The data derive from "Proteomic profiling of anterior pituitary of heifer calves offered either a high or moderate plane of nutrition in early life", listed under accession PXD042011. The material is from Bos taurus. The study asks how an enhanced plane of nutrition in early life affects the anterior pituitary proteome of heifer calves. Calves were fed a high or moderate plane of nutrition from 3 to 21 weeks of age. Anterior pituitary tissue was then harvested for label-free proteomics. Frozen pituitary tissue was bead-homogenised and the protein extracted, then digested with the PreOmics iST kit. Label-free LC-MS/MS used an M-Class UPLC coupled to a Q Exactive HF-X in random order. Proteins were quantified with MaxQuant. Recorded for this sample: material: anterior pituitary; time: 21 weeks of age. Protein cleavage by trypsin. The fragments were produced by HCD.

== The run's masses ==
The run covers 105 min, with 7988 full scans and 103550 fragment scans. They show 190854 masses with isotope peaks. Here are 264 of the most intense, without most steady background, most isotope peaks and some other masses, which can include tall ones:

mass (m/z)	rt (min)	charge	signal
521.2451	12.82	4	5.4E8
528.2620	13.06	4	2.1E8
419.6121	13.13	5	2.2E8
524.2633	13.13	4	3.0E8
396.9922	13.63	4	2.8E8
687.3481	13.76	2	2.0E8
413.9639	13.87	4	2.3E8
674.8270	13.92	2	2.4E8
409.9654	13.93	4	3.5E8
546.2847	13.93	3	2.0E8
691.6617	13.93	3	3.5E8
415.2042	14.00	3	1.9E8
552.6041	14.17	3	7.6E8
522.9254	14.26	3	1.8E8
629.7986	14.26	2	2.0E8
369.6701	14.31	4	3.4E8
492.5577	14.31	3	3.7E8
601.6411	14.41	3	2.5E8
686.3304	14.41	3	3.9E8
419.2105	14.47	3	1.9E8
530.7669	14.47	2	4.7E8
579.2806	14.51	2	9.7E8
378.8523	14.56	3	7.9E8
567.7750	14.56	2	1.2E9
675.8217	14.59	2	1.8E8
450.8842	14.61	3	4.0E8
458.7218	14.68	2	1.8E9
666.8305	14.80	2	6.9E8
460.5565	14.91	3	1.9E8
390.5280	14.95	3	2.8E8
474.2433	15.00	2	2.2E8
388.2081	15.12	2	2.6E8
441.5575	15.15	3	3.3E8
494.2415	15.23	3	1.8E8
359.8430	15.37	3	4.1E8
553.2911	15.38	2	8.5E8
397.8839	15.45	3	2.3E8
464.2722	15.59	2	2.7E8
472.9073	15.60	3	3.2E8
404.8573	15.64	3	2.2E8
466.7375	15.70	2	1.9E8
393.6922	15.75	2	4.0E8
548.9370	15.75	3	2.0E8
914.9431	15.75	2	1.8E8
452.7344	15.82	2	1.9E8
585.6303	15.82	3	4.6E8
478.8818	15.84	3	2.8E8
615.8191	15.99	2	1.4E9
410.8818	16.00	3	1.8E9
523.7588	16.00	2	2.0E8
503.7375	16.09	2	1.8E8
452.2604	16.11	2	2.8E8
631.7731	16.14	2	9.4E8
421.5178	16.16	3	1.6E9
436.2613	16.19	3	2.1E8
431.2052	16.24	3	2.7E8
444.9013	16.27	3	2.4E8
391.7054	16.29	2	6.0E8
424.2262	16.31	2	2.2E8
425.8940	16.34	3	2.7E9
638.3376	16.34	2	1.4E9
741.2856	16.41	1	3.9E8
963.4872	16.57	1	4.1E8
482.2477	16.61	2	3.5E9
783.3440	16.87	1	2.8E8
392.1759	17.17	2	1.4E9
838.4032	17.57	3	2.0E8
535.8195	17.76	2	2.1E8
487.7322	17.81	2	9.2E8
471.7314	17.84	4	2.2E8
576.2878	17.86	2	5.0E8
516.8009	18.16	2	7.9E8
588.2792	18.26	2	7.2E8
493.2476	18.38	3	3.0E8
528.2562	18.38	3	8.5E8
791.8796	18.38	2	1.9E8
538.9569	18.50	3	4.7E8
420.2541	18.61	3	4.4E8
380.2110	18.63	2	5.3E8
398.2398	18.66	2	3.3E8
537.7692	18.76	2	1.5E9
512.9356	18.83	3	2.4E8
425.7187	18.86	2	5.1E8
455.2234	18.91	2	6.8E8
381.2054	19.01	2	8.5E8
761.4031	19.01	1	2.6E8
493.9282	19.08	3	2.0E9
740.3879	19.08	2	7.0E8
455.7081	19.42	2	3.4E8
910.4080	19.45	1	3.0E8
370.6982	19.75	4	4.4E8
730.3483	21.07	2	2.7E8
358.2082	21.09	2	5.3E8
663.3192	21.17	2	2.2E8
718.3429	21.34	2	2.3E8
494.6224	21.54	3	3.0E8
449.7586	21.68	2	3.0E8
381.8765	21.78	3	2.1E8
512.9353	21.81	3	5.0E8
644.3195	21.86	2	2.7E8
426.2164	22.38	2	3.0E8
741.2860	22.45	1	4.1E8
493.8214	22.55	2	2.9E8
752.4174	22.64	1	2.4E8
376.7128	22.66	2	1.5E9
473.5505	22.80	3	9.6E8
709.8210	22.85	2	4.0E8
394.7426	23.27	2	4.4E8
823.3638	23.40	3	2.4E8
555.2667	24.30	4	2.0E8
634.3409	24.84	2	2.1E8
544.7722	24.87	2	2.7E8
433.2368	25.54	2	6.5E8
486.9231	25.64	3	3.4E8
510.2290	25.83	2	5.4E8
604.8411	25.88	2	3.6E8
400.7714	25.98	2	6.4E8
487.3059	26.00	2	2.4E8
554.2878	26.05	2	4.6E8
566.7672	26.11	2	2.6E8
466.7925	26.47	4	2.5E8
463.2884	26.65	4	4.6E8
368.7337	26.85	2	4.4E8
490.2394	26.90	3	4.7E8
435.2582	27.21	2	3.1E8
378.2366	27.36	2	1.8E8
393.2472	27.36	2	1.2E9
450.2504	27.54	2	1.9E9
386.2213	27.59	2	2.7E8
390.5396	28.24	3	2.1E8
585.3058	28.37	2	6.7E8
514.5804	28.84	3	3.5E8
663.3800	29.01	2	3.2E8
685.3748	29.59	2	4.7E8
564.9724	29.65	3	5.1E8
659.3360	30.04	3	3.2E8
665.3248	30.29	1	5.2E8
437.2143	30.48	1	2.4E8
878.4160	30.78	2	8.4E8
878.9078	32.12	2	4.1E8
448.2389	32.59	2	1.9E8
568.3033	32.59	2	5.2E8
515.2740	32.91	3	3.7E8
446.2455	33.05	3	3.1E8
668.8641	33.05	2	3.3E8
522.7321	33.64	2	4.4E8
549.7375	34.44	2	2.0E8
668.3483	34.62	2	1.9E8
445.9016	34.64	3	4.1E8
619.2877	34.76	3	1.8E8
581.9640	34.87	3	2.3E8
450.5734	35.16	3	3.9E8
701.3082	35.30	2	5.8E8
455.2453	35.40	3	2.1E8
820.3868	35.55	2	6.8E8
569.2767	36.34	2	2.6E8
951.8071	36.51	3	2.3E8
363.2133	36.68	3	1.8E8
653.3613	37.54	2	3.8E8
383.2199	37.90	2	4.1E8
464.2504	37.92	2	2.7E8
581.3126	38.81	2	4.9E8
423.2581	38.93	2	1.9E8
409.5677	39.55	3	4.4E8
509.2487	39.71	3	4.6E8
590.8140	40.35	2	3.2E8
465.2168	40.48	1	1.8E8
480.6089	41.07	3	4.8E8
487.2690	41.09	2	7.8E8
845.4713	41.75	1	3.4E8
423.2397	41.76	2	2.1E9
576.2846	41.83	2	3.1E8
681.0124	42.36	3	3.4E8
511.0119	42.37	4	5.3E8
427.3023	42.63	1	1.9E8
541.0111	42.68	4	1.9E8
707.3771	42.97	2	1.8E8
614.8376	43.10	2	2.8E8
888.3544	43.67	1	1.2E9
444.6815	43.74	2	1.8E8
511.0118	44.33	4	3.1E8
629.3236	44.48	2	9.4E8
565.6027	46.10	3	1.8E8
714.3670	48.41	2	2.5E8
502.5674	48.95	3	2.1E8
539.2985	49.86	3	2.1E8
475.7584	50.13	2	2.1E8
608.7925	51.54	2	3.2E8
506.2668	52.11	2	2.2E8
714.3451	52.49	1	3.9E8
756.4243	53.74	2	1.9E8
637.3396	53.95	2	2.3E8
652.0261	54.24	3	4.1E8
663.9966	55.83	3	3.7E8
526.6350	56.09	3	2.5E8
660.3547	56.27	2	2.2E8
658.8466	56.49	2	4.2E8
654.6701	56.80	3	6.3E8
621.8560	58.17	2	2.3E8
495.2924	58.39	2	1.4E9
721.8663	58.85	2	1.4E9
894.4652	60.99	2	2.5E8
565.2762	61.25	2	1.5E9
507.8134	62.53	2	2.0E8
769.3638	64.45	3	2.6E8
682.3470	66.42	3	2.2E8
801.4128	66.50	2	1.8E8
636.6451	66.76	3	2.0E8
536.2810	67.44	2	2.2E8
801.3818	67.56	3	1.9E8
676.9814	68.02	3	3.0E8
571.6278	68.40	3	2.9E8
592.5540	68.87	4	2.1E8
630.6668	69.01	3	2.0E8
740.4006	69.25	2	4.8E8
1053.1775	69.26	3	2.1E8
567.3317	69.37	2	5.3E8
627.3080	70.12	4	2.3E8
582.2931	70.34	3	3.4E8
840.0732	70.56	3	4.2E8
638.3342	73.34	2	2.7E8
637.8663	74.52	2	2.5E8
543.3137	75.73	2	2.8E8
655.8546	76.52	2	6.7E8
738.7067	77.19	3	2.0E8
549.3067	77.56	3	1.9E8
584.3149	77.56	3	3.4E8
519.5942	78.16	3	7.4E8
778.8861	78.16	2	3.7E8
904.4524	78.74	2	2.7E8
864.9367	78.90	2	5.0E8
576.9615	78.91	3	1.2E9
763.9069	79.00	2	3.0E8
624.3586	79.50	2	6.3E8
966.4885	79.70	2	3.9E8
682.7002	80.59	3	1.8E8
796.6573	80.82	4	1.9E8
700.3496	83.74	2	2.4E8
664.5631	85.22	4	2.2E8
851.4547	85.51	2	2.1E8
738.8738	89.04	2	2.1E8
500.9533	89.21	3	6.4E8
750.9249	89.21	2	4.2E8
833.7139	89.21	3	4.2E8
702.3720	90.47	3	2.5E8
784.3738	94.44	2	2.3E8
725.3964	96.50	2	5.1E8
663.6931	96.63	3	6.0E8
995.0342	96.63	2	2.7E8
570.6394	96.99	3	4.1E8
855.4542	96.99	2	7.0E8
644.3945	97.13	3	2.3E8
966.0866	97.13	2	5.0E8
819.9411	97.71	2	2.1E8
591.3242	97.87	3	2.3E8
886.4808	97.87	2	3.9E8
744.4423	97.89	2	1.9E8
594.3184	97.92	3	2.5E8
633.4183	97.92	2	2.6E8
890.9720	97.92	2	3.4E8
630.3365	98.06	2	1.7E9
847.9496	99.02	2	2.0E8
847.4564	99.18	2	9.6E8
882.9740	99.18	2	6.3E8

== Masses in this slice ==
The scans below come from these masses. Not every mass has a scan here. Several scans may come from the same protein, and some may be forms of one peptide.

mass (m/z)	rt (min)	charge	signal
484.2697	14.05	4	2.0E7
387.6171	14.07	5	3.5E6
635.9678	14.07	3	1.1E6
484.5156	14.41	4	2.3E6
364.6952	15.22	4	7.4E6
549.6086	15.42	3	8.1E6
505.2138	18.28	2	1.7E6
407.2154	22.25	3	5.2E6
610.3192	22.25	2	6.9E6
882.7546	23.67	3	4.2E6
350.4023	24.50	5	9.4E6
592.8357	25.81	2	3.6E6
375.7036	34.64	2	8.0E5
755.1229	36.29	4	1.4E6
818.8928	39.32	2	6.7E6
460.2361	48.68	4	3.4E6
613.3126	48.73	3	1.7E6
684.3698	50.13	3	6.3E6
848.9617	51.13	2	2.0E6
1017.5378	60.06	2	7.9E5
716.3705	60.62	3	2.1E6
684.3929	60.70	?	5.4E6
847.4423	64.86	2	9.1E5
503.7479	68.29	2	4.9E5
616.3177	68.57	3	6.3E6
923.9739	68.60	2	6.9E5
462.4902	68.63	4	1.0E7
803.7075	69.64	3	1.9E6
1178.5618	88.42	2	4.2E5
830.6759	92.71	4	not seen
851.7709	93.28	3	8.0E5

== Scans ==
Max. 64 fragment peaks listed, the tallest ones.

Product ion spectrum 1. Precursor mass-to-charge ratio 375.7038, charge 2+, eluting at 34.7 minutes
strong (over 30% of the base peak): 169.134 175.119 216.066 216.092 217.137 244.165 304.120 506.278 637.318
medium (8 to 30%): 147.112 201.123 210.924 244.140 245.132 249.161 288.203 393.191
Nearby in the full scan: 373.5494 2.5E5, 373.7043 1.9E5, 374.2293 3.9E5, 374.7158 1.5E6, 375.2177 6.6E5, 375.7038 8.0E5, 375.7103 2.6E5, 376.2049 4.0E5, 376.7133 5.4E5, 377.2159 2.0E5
Sequences that fit:
* LSQTSSK, high
Annotation: y1 at 147.112; b2 at 201.123; y6 at 637.318

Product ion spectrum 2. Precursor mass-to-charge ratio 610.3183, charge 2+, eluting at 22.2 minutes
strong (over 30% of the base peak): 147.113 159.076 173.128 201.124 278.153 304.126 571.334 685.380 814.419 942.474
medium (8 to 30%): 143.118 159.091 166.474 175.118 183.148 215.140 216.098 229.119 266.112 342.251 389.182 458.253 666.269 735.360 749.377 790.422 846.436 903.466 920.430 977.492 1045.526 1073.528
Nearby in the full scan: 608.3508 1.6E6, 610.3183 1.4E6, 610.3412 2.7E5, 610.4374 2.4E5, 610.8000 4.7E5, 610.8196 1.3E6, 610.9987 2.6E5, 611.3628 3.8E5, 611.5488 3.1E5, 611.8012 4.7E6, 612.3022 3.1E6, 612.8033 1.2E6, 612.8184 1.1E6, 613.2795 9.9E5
Sequences that fit:
* RMAVLNEQMK, very high
Annotation: y1 at 147.113; y2 at 278.153; y3-17 at 389.182; b4 at 458.253; b5 at 571.334; b6 at 685.380; b7 at 814.419; b8 at 942.474; y9-18 at 1045.526; b9 at 1073.528

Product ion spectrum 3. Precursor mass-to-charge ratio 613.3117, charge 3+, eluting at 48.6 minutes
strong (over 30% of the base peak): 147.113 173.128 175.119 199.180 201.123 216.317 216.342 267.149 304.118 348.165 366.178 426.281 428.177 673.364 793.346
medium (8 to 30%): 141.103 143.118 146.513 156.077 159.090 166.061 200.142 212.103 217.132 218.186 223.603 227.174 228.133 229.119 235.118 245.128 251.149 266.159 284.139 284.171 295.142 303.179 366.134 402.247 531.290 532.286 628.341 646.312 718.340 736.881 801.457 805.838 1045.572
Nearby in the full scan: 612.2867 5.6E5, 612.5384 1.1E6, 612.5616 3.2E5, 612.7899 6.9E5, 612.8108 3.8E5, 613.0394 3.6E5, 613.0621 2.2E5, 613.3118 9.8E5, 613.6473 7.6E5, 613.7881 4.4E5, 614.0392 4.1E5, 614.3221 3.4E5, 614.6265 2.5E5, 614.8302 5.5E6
Sequences that fit:
* DLHPNTDPFKFEIHK, very high
Annotation: y1 at 147.113; a2 at 201.123; b2 at 229.119; y2-18 at 266.159; y2-17 at 267.149; y2 at 284.171; b3-18 at 348.165; b3 at 366.178; PNTD internal at 428.177; y5 at 673.364; y12^2 at 736.881; b7 at 793.346; y6 at 801.457; y8 at 1045.572

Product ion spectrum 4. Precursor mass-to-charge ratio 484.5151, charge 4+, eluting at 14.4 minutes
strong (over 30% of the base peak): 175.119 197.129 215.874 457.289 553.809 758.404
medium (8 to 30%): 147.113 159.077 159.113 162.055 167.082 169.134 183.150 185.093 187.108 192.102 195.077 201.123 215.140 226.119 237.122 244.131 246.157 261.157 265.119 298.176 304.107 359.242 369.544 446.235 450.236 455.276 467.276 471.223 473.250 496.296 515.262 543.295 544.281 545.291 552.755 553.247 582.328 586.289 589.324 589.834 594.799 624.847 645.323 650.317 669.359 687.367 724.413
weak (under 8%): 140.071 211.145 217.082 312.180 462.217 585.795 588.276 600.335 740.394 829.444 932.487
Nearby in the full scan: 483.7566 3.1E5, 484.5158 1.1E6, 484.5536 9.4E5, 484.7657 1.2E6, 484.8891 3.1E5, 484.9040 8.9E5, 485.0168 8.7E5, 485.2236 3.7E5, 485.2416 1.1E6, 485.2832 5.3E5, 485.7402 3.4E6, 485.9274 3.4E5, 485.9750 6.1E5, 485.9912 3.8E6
Sequences that fit:
* KPLSSSSAAPQ[+0.9840]RPITTHR, high
Annotation: y1 at 175.119; PLS internal at 298.176; y2 at 312.180; y9^3 at 369.544; y9-17^2 at 545.291; y9^2 at 553.809; b6-18 at 582.328; y10^2 at 589.324; b6 at 600.335; y11^2 at 624.847; b7-18 at 669.359; b7 at 687.367; y6 at 724.413; b8-18 at 740.394; b8 at 758.404; b9 at 829.444

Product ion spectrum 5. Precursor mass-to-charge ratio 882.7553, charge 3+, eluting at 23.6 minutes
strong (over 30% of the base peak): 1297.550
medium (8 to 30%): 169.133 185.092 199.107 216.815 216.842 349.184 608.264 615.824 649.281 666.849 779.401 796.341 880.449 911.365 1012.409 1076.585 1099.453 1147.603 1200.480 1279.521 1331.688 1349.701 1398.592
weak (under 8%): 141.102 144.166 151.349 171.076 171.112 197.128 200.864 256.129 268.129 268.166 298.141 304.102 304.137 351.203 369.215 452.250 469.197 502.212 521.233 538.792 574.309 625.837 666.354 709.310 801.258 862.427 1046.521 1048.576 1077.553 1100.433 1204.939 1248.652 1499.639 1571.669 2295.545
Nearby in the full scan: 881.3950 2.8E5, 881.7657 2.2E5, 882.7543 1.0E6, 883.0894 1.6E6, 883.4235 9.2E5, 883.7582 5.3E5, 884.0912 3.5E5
Sequences that fit:
* PAERPVETPVATTPTSTDSTSGDSSR, very high
Annotation: a2 at 141.102; PV-28 internal at 169.133; VA internal at 171.112; PV internal at 197.128; TP internal at 199.107; PVA internal at 268.166; b3 at 298.141; y3 at 349.184; TPVA internal at 369.215; PTSTD internal at 502.212; y5 at 521.233; b10^2 at 538.792; b11^2 at 574.309; y6 at 608.264; b12-18^2 at 615.824; y13^2 at 649.281; b13-18^2 at 666.354; b13-17^2 at 666.849; y7 at 709.310; b7 at 779.401; y8 at 796.341; b8-18 at 862.427; b8 at 880.449; y9 at 911.365; y10 at 1012.409; a10 at 1048.576; b10 at 1076.585; y11 at 1099.453; b11 at 1147.603; y12 at 1200.480; b12 at 1248.652; y13-18 at 1279.521; y13 at 1297.550; b13-18 at 1331.688; b13 at 1349.701; y14 at 1398.592; y15 at 1499.639

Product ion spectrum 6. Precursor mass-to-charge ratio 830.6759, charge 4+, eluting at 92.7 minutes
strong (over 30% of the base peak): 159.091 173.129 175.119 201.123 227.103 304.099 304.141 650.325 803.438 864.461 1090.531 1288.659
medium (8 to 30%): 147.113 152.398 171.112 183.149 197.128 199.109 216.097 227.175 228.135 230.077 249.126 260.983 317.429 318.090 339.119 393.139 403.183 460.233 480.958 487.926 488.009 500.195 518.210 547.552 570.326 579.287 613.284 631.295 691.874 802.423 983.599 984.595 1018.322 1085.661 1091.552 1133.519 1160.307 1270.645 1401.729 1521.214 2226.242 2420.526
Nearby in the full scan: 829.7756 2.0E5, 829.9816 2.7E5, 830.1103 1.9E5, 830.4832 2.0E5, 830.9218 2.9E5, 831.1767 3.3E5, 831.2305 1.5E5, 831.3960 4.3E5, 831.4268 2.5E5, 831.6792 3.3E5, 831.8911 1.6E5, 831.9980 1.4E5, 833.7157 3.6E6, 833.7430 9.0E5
Sequences that fit:
* TVDSDIPLVLVSGNHDVGNVPTPETIAEFQR, high
Annotation: a2 at 173.129; y1 at 175.119; b2 at 201.123; b4 at 403.183; b5-18 at 500.195; b5 at 518.210; y4 at 579.287; b6-18 at 613.284; b6 at 631.295; y5 at 650.325; y7 at 864.461; y11-18 at 1270.645; y11 at 1288.659; y26^2 at 1401.729

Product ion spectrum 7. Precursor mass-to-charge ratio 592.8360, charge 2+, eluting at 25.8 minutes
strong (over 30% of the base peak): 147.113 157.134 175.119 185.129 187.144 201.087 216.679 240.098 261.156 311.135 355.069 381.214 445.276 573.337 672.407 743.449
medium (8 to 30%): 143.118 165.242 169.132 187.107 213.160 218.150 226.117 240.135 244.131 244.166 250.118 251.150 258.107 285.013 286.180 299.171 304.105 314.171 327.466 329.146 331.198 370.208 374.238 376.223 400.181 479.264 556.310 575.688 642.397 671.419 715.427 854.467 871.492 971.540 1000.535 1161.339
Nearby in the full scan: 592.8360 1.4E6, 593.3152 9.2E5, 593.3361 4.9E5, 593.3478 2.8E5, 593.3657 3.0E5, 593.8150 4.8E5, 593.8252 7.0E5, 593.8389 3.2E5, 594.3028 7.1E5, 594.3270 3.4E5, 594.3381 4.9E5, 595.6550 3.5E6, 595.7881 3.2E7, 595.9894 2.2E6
Sequences that fit:
* LAEQAVQAINK, very high
Annotation: y1 at 147.113; a2 at 157.134; b2 at 185.129; AE internal at 201.087; EQ-18 internal at 240.098; y2-17 at 244.131; EQ internal at 258.107; y2 at 261.156; a3 at 286.180; QAV internal at 299.171; AEQ-18 internal at 311.135; b3 at 314.171; AEQ internal at 329.146; AVQA internal at 370.208; y3 at 374.238; AEQA internal at 400.181; y4 at 445.276; y5-17 at 556.310; y5 at 573.337; y6 at 672.407; y7 at 743.449; y8-17 at 854.467; y8 at 871.492; y9 at 1000.535

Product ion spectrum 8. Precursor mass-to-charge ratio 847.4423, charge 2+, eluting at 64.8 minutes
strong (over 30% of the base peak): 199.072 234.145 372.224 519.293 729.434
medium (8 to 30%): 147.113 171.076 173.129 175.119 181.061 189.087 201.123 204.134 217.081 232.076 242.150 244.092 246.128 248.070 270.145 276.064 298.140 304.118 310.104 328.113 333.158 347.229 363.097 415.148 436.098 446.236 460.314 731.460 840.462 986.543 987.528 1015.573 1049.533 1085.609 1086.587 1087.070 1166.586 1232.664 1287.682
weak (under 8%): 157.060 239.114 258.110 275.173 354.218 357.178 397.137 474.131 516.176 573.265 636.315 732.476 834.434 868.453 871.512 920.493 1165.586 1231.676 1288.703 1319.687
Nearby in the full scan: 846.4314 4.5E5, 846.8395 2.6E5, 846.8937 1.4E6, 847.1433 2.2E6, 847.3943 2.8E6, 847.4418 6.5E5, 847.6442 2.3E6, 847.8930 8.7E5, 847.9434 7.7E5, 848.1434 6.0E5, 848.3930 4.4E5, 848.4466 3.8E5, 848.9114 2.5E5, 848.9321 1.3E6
Sequences that fit:
* ISSSSFVEQPIFPAGK, very high
Annotation: y1 at 147.113; a2 at 173.129; b2 at 201.123; y2 at 204.134; b3-18 at 270.145; y3 at 275.173; b4-18 at 357.178; y4 at 372.224; y5 at 519.293; y7 at 729.434; y8-17 at 840.462; y9 at 986.543; y10 at 1085.609; y11 at 1232.664; y12 at 1319.687

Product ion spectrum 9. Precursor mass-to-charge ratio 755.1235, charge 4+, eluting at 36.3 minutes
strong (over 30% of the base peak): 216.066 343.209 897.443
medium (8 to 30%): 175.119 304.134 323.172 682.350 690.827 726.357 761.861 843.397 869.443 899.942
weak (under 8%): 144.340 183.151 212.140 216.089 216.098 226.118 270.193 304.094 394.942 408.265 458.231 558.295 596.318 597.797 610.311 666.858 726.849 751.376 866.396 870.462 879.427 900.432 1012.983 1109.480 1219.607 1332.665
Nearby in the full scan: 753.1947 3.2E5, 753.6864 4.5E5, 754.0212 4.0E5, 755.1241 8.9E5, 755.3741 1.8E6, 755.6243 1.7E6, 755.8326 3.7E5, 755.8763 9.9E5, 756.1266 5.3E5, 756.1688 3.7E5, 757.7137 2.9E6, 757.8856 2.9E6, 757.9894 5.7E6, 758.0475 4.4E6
Sequences that fit:
* IRGPEESQPPQLYAAGEGEEPAPRDPAR, high
Annotation: y1 at 175.119; SQ internal at 216.098; QP internal at 226.118; b2 at 270.193; QPP internal at 323.172; y3 at 343.209; y4 at 458.231; y5-18 at 596.318; y11^2 at 597.797; b11^2 at 610.311; b12^2 at 666.858; b6 at 682.350; y13^2 at 690.827; y14^2 at 726.357; y27^4 at 726.849; b7-18 at 751.376; y15^2 at 761.861; y16^2 at 843.397; a8 at 869.443; b8-18 at 879.427; b8 at 897.443; y17^2 at 899.942; b11 at 1219.607

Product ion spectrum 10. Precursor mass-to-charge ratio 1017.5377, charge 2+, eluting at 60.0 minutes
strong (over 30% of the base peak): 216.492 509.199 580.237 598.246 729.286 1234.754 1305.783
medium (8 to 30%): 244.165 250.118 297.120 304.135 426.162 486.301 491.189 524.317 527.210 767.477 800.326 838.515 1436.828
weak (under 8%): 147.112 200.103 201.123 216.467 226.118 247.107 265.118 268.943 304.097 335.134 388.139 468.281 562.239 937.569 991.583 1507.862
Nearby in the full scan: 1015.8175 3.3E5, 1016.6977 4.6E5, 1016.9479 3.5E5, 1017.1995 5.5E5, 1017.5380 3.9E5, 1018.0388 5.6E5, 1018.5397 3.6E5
Sequences that fit:
* [-17.0265]-QGQETAMAPSLVAPALNKPK, very high
Annotation: y1 at 147.112; SL internal at 201.123; y2 at 244.165; b3 at 297.120; TAM internal at 304.135; b4 at 426.162; PSLVA internal at 468.281; y4 at 486.301; b5-18 at 509.199; PALNK internal at 524.317; b5 at 527.210; b6-18 at 580.237; b6 at 598.246; b7 at 729.286; y7 at 767.477; b8 at 800.326; y8 at 838.515; y12 at 1234.754; y13 at 1305.783; y14 at 1436.828; y15 at 1507.862

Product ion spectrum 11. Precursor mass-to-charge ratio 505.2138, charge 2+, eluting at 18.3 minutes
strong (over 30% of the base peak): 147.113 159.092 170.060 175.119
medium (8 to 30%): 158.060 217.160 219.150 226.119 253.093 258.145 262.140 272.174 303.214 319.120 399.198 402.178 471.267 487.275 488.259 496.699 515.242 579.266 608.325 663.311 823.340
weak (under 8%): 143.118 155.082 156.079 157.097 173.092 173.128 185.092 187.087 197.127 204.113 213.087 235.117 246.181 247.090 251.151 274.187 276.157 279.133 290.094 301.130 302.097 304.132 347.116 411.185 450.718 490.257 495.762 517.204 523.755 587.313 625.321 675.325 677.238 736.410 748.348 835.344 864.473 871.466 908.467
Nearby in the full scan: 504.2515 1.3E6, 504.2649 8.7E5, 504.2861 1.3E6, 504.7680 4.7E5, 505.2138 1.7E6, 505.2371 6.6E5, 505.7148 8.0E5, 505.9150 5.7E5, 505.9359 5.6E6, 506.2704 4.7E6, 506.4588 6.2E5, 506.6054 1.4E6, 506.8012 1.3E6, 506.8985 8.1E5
Sequences that fit:
* WC[+57.0215]TYHDK, high
Annotation: y1 at 147.113; immonium W at 159.092; y2 at 262.140; a2 at 319.120; b2 at 347.116; y3 at 399.198; TYH internal at 402.178; precursor-17^2 at 496.699; TYHD internal at 517.204; y5 at 663.311; y6 at 823.340

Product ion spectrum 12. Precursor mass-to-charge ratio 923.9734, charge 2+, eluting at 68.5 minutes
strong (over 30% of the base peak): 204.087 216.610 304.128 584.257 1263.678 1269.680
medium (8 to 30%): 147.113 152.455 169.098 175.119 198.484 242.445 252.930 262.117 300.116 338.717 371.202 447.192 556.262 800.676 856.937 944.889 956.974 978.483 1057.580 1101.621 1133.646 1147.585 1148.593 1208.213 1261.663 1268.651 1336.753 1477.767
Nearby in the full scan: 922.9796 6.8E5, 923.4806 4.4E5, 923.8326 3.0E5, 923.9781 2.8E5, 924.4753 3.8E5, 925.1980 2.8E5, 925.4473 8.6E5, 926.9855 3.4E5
Sequences that fit:
* FNANHPFLFFIQHSK, high
Annotation: y1 at 147.113; b2 at 262.117; y3 at 371.202; b4 at 447.192; a5 at 556.262; b5 at 584.257; y10 at 1263.678

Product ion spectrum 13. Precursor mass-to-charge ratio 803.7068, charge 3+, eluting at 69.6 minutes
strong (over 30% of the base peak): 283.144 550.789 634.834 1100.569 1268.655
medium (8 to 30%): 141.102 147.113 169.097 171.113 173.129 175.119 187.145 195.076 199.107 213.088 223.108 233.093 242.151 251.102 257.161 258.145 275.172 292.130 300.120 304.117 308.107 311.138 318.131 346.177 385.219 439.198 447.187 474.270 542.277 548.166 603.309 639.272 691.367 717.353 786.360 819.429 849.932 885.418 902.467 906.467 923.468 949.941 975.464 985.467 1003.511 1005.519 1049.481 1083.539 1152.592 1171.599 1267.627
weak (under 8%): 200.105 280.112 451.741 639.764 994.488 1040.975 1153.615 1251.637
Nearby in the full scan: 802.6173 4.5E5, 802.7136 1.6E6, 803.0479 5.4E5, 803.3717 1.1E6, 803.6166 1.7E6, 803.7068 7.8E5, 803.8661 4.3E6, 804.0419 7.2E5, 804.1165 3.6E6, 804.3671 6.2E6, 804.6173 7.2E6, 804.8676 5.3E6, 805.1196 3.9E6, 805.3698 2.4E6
Sequences that fit:
* FYQAEMEELDFVSATEQSRK as its M+1 isotope, very high
Annotation: y1 at 147.113; VSA internal at 258.145; a2 at 283.144; b2 at 311.138; b3 at 439.198; b5 at 639.272; y7 at 819.429; y15^2 at 885.418; y8 at 906.467; y16^2 at 949.941; y17^2 at 985.467; y9 at 1005.519; y18-17^2 at 1040.975; y18^2 at 1049.481; y10 at 1152.592; y11 at 1267.627

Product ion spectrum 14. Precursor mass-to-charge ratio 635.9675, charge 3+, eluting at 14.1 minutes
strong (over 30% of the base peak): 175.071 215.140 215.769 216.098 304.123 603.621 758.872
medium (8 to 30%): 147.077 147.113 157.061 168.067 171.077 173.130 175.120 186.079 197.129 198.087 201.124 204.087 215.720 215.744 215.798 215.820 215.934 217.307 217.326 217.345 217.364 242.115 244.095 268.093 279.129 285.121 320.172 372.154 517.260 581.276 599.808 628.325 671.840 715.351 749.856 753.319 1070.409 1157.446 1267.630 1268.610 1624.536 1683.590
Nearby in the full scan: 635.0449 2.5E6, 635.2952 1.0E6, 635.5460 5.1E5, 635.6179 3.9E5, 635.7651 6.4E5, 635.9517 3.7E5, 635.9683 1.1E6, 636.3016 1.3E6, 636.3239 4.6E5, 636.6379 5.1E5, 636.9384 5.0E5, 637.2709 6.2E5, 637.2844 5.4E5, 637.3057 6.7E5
Sequences that fit:
* SSSQSSSGPSSPDTVSRPR, high
Annotation: a2 at 147.077; b2-18 at 157.061; b2 at 175.071; y1 at 175.120; SGP internal at 242.115; b3-18 at 244.095; b4-18 at 372.154; y11^2 at 599.808; y12^2 at 628.325; y13^2 at 671.840; y14^2 at 715.351; y15-18^2 at 749.856; y15^2 at 758.872

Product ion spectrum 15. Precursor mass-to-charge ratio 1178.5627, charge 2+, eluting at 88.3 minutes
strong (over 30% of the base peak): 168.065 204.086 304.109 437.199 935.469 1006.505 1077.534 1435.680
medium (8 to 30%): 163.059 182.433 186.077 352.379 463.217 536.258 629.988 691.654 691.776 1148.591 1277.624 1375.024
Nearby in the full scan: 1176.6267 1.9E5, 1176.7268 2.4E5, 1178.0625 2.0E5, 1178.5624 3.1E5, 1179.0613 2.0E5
Sequences that fit:
* SFVEVTEEGTEAAAATGAVVMMR, high
Annotation: y3 at 437.199; b4 at 463.217; y4 at 536.258; y9 at 935.469; y10 at 1006.505; y11 at 1077.534; y12 at 1148.591; y13 at 1277.624; y15 at 1435.680

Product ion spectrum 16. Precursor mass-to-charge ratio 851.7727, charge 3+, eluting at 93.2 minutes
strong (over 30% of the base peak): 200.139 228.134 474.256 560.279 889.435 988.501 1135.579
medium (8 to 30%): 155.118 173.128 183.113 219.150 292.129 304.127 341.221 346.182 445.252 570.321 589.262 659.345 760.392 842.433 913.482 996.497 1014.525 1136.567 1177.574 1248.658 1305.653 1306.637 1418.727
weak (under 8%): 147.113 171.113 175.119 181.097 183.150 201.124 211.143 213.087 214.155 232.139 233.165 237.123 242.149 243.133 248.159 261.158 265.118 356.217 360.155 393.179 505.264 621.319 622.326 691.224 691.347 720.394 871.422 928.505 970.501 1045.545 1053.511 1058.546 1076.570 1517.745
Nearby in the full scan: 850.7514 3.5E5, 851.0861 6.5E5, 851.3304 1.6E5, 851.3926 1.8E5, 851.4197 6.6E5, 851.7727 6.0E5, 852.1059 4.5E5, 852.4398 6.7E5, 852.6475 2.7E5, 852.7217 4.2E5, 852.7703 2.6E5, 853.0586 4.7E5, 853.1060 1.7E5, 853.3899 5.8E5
Sequences that fit:
* NLDRETIATYQLFVETVDVNGR, very high
Annotation: TV-28 internal at 173.128; y1 at 175.119; TV-18 internal at 183.113; a2 at 200.139; TV internal at 201.124; QL-28 internal at 214.155; b2 at 228.134; y2 at 232.139; LF-28 internal at 233.165; TY-28 internal at 237.123; QL internal at 242.149; LF internal at 261.158; TY internal at 265.118; YQ internal at 292.129; y3 at 346.182; TYQ internal at 393.179; y4 at 445.252; y5 at 560.279; y6 at 659.345; y7 at 760.392; b7 at 842.433; y8-18 at 871.422; y8 at 889.435; b8 at 913.482; y9-18 at 970.501; y9 at 988.501; b9-18 at 996.497; b9 at 1014.525; y10 at 1135.579; b10 at 1177.574; y11 at 1248.658; b11 at 1305.653; b12 at 1418.727

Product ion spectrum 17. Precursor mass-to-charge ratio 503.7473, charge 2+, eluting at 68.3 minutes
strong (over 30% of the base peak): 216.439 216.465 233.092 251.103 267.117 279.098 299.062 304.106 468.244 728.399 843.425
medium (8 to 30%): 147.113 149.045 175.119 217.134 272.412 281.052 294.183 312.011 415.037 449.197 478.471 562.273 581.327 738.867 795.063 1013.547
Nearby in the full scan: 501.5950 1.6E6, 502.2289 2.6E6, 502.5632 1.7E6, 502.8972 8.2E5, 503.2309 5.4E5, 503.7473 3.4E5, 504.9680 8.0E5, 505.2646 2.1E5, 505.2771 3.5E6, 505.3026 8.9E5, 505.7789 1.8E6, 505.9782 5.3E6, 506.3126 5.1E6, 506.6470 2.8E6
Sequences that fit:
* YDFLSSFK, very high
Annotation: y1 at 147.113; a2 at 251.103; b2 at 279.098; y2 at 294.183; y4 at 468.244; y5 at 581.327; y6 at 728.399; y7 at 843.425

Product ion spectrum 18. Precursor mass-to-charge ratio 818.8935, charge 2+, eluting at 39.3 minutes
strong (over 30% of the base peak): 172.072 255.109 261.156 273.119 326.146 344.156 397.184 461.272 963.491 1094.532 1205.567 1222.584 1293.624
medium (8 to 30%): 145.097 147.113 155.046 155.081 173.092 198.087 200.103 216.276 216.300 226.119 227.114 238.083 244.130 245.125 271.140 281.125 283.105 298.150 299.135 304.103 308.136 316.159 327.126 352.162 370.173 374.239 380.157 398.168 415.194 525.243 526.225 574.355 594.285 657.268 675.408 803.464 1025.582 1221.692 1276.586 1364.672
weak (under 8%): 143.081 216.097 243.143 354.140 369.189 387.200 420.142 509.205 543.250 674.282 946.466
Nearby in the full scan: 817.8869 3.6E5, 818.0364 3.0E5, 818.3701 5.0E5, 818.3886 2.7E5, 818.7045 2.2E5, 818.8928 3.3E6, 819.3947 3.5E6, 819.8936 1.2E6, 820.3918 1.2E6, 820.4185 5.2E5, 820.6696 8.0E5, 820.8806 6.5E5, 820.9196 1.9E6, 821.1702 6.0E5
Sequences that fit:
* GNTAAQMC[+57.0215]QTLSLNK, very high
Annotation: AA internal at 143.081; TA-28 internal at 145.097; y1 at 147.113; b2-17 at 155.046; TA-18 internal at 155.081; b2 at 172.072; TA internal at 173.092; NT-18 internal at 198.087; AQ internal at 200.103; NT internal at 216.097; y2-18 at 243.143; y2-17 at 244.130; a3 at 245.125; b3-18 at 255.109; y2 at 261.156; AAQ internal at 271.140; b3 at 273.119; a4 at 316.159; b4-18 at 326.146; b4-17 at 327.126; b4 at 344.156; y3 at 374.239; a5 at 387.200; b5-18 at 397.184; b5-17 at 398.168; b5 at 415.194; y4 at 461.272; b6-18 at 525.243; b6-17 at 526.225; b6 at 543.250; y5 at 574.355; b7-17 at 657.268; y6 at 675.408; y7 at 803.464; y8-17 at 946.466; y8 at 963.491; y9 at 1094.532; y10-17 at 1205.567; y10 at 1222.584; y11-17 at 1276.586; y11 at 1293.624; y12 at 1364.672

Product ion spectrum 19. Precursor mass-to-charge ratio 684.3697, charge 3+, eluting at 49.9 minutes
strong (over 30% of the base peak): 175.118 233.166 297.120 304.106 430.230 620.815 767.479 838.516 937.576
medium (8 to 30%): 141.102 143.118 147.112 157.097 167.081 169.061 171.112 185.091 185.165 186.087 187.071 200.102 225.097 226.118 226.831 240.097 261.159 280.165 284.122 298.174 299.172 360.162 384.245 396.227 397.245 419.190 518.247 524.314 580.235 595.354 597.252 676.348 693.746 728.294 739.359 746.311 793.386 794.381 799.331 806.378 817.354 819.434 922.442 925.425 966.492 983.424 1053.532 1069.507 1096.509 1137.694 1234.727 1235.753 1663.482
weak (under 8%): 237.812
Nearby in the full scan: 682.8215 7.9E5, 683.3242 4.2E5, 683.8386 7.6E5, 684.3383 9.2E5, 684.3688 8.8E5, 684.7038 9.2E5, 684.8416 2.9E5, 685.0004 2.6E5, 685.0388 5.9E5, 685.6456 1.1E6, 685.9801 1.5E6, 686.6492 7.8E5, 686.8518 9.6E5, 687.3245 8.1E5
Compared with scan 10, the neutral mass is about 17.03 Da heavier. The peaks in common include that scan's y1, y7 and y8. Shifted by that mass: scan 10's b7 to 746.311, b8 to 817.354.
Sequences that fit:
* QGQETAMAPSLVAPALNKPK, high
Annotation: y1 at 147.112; b2-17 at 169.061; b2 at 186.087; PSL-18 internal at 280.165; b3-17 at 297.120; PSL internal at 298.174; ALN internal at 299.172; y7^2 at 384.245; PSLV internal at 397.245; PALNK internal at 524.314; b6-18 at 597.252; b7-18 at 728.294; b7 at 746.311; y7 at 767.479; b8-18 at 799.331; b8 at 817.354; y8 at 838.516; y9 at 937.576; b10-18 at 983.424; b11-18 at 1096.509; y11 at 1137.694

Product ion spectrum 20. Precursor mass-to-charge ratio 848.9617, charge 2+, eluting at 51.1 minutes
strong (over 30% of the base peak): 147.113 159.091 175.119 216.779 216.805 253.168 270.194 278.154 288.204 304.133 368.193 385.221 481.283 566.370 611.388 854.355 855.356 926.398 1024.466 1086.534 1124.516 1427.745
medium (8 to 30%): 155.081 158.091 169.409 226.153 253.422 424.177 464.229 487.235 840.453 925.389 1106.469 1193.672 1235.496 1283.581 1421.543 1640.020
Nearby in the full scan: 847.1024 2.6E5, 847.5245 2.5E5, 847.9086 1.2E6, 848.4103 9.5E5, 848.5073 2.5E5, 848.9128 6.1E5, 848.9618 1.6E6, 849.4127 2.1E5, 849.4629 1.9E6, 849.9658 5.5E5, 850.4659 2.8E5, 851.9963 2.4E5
Sequences that fit:
* IRDLLPANSVNPMTR, high
Annotation: y1-17 at 158.091; y1 at 175.119; b2-17 at 253.168; b2 at 270.194; b3-17 at 368.193; b3 at 385.221; b4-17 at 481.283; y4-17 at 487.235; b5 at 611.388; precursor-17^2 at 840.453; y10 at 1086.534; b11 at 1193.672; y13 at 1427.745

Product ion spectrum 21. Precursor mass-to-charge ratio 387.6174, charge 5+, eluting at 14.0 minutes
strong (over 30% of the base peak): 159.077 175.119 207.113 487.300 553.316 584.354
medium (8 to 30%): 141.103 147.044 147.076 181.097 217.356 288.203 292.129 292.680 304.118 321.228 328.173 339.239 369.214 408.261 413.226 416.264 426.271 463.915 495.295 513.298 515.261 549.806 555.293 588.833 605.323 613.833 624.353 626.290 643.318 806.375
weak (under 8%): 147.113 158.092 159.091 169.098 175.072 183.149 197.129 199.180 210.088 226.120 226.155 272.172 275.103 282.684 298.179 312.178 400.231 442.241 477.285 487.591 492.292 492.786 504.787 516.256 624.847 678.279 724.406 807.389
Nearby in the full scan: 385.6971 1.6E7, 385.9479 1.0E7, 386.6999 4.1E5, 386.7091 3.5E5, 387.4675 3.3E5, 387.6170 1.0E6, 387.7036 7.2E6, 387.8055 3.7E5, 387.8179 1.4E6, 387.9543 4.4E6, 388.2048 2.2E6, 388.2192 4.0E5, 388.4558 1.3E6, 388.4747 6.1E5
Compared with scan 4, the neutral mass is about 0.98 Da lighter. Recurring here: that scan's y1, y2 and y6. Shifted by that mass, divided by the ion's charge: that scan's y9^2 to 553.316, y9^3 to 369.214, y10^2 to 588.833, y11^2 to 624.353.
Sequences that fit:
* KPLSSSSAAPQRPITTHR, very high
Annotation: y1-17 at 158.092; y1 at 175.119; y3^2 at 207.113; b2 at 226.155; PLS internal at 298.179; y2 at 312.178; b3-18 at 321.228; b3 at 339.239; y9^3 at 369.214; b4-18 at 408.261; y3 at 413.226; b4 at 426.271; b5-18 at 495.295; y8^2 at 504.787; b5 at 513.298; y9^2 at 553.316; y10^2 at 588.833; y11^2 at 624.353; y6 at 724.406

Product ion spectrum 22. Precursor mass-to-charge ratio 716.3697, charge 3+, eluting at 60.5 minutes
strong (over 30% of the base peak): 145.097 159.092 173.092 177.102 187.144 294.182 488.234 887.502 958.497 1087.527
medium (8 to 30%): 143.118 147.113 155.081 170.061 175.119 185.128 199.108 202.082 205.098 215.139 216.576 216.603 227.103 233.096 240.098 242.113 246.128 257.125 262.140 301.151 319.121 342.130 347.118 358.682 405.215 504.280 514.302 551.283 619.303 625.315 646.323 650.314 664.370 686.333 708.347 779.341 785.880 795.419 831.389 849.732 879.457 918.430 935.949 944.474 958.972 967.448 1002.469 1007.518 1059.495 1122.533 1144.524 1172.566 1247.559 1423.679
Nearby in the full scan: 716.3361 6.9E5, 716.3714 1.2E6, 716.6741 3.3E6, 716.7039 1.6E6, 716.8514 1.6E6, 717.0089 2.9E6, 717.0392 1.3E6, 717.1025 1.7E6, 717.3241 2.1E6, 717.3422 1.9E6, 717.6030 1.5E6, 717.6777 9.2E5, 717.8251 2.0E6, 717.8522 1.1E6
Sequences that fit:
* TLQQQTFKIDIDPDETVR, very high
Annotation: y1 at 175.119; a2 at 187.144; b2 at 215.139; y5-18^2 at 301.151; PDE internal at 342.130; y6^2 at 358.682; y4 at 504.280; y5 at 619.303; y7 at 831.389; y8 at 944.474; b8-17 at 958.497; y9 at 1059.495; y10 at 1172.566
Likely interfering peptide: WC[+57.0215]EYGLTFTEK, 2+, precursor 717.32. Ions: y1 at 147.113; b2 at 347.118; y5 at 625.315; y7 at 795.419; y9 at 1087.527; y10 at 1247.559

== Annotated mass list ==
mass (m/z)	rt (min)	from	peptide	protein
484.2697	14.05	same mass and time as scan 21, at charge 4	KPLSSSSAAPQRPITTHR	MAPRE1
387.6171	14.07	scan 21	KPLSSSSAAPQRPITTHR	MAPRE1
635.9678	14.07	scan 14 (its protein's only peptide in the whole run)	SSSQSSSGPSSPDTVSRPR	LRCH4 (rests on one peptide)
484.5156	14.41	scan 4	KPLSSSSAAPQ[+0.9840]RPITTHR	MAPRE1
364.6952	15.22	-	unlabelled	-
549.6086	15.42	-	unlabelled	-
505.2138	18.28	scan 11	WC[+57.0215]TYHDK	AKR1B1
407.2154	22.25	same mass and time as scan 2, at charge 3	RMAVLNEQMK	NASP
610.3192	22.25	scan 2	RMAVLNEQMK	NASP
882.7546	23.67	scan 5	PAERPVETPVATTPTSTDSTSGDSSR	RAD23B
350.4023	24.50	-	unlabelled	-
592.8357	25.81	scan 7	LAEQAVQAINK	CPPED1
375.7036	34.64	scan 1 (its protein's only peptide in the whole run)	LSQTSSK	PSIP1 (rests on one peptide)
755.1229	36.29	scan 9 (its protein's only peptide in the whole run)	IRGPEESQPPQLYAAGEGEEPAPRDPAR	EXOSC6 (rests on one peptide)
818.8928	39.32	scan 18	GNTAAQMC[+57.0215]QTLSLNK	SERPINB6
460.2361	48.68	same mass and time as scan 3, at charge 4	DLHPNTDPFKFEIHK	CDH13
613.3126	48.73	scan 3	DLHPNTDPFKFEIHK	CDH13
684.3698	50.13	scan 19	QGQETAMAPSLVAPALNKPK	MAPRE1
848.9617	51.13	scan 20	IRDLLPANSVNPMTR	SERPINB6
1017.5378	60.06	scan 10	[-17.0265]-QGQETAMAPSLVAPALNKPK	MAPRE1
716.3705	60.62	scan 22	TLQQQTFKIDIDPDETVR	RAD23B
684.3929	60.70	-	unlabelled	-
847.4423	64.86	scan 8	ISSSSFVEQPIFPAGK	TMTC3
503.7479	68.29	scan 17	YDFLSSFK	SERPINB6
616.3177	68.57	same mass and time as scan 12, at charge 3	FNANHPFLFFIQHSK	SERPINB6
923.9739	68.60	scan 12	FNANHPFLFFIQHSK	SERPINB6
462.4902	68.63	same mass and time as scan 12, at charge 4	FNANHPFLFFIQHSK	SERPINB6
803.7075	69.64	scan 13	FYQAEMEELDFVSATEQSRK as its M+1 isotope	SERPINB6
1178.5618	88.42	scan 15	SFVEVTEEGTEAAAATGAVVMMR	SERPINB6
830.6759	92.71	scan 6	TVDSDIPLVLVSGNHDVGNVPTPETIAEFQR	CPPED1
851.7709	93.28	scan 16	NLDRETIATYQLFVETVDVNGR	CDH13

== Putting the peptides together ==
- Scans 3 and 16: 2 peptides of Cadherin-13 (CDH13, Q3B7N0). These scans cover residues 202-223 and 610-624 of its 713 residues.
- Scans 4, 10, 19 and 21: 2 peptides of Microtubule-associated protein RP/EB family member 1 (MAPRE1, Q3ZBD9). These scans cover residues 131-168 of its 268 residues.
- Scans 5 and 22: 2 peptides of UV excision repair protein RAD23 homolog B (RAD23B, Q29RK4). These scans cover residues 7-24 and 148-173 of its 408 residues.
- Scans 6 and 7: 2 peptides of Serine/threonine-protein phosphatase CPPED1 (CPPED1, Q58DC0). These scans cover residues 67-77 and 114-144 of its 313 residues.
- Scans 12, 13, 15, 17, 18 and 20: 6 peptides of Serpin B6 (SERPINB6, O02739). These scans cover residues 47-61, 101-108, 114-133, 147-161, 321-343 and 351-365 of its 378 residues.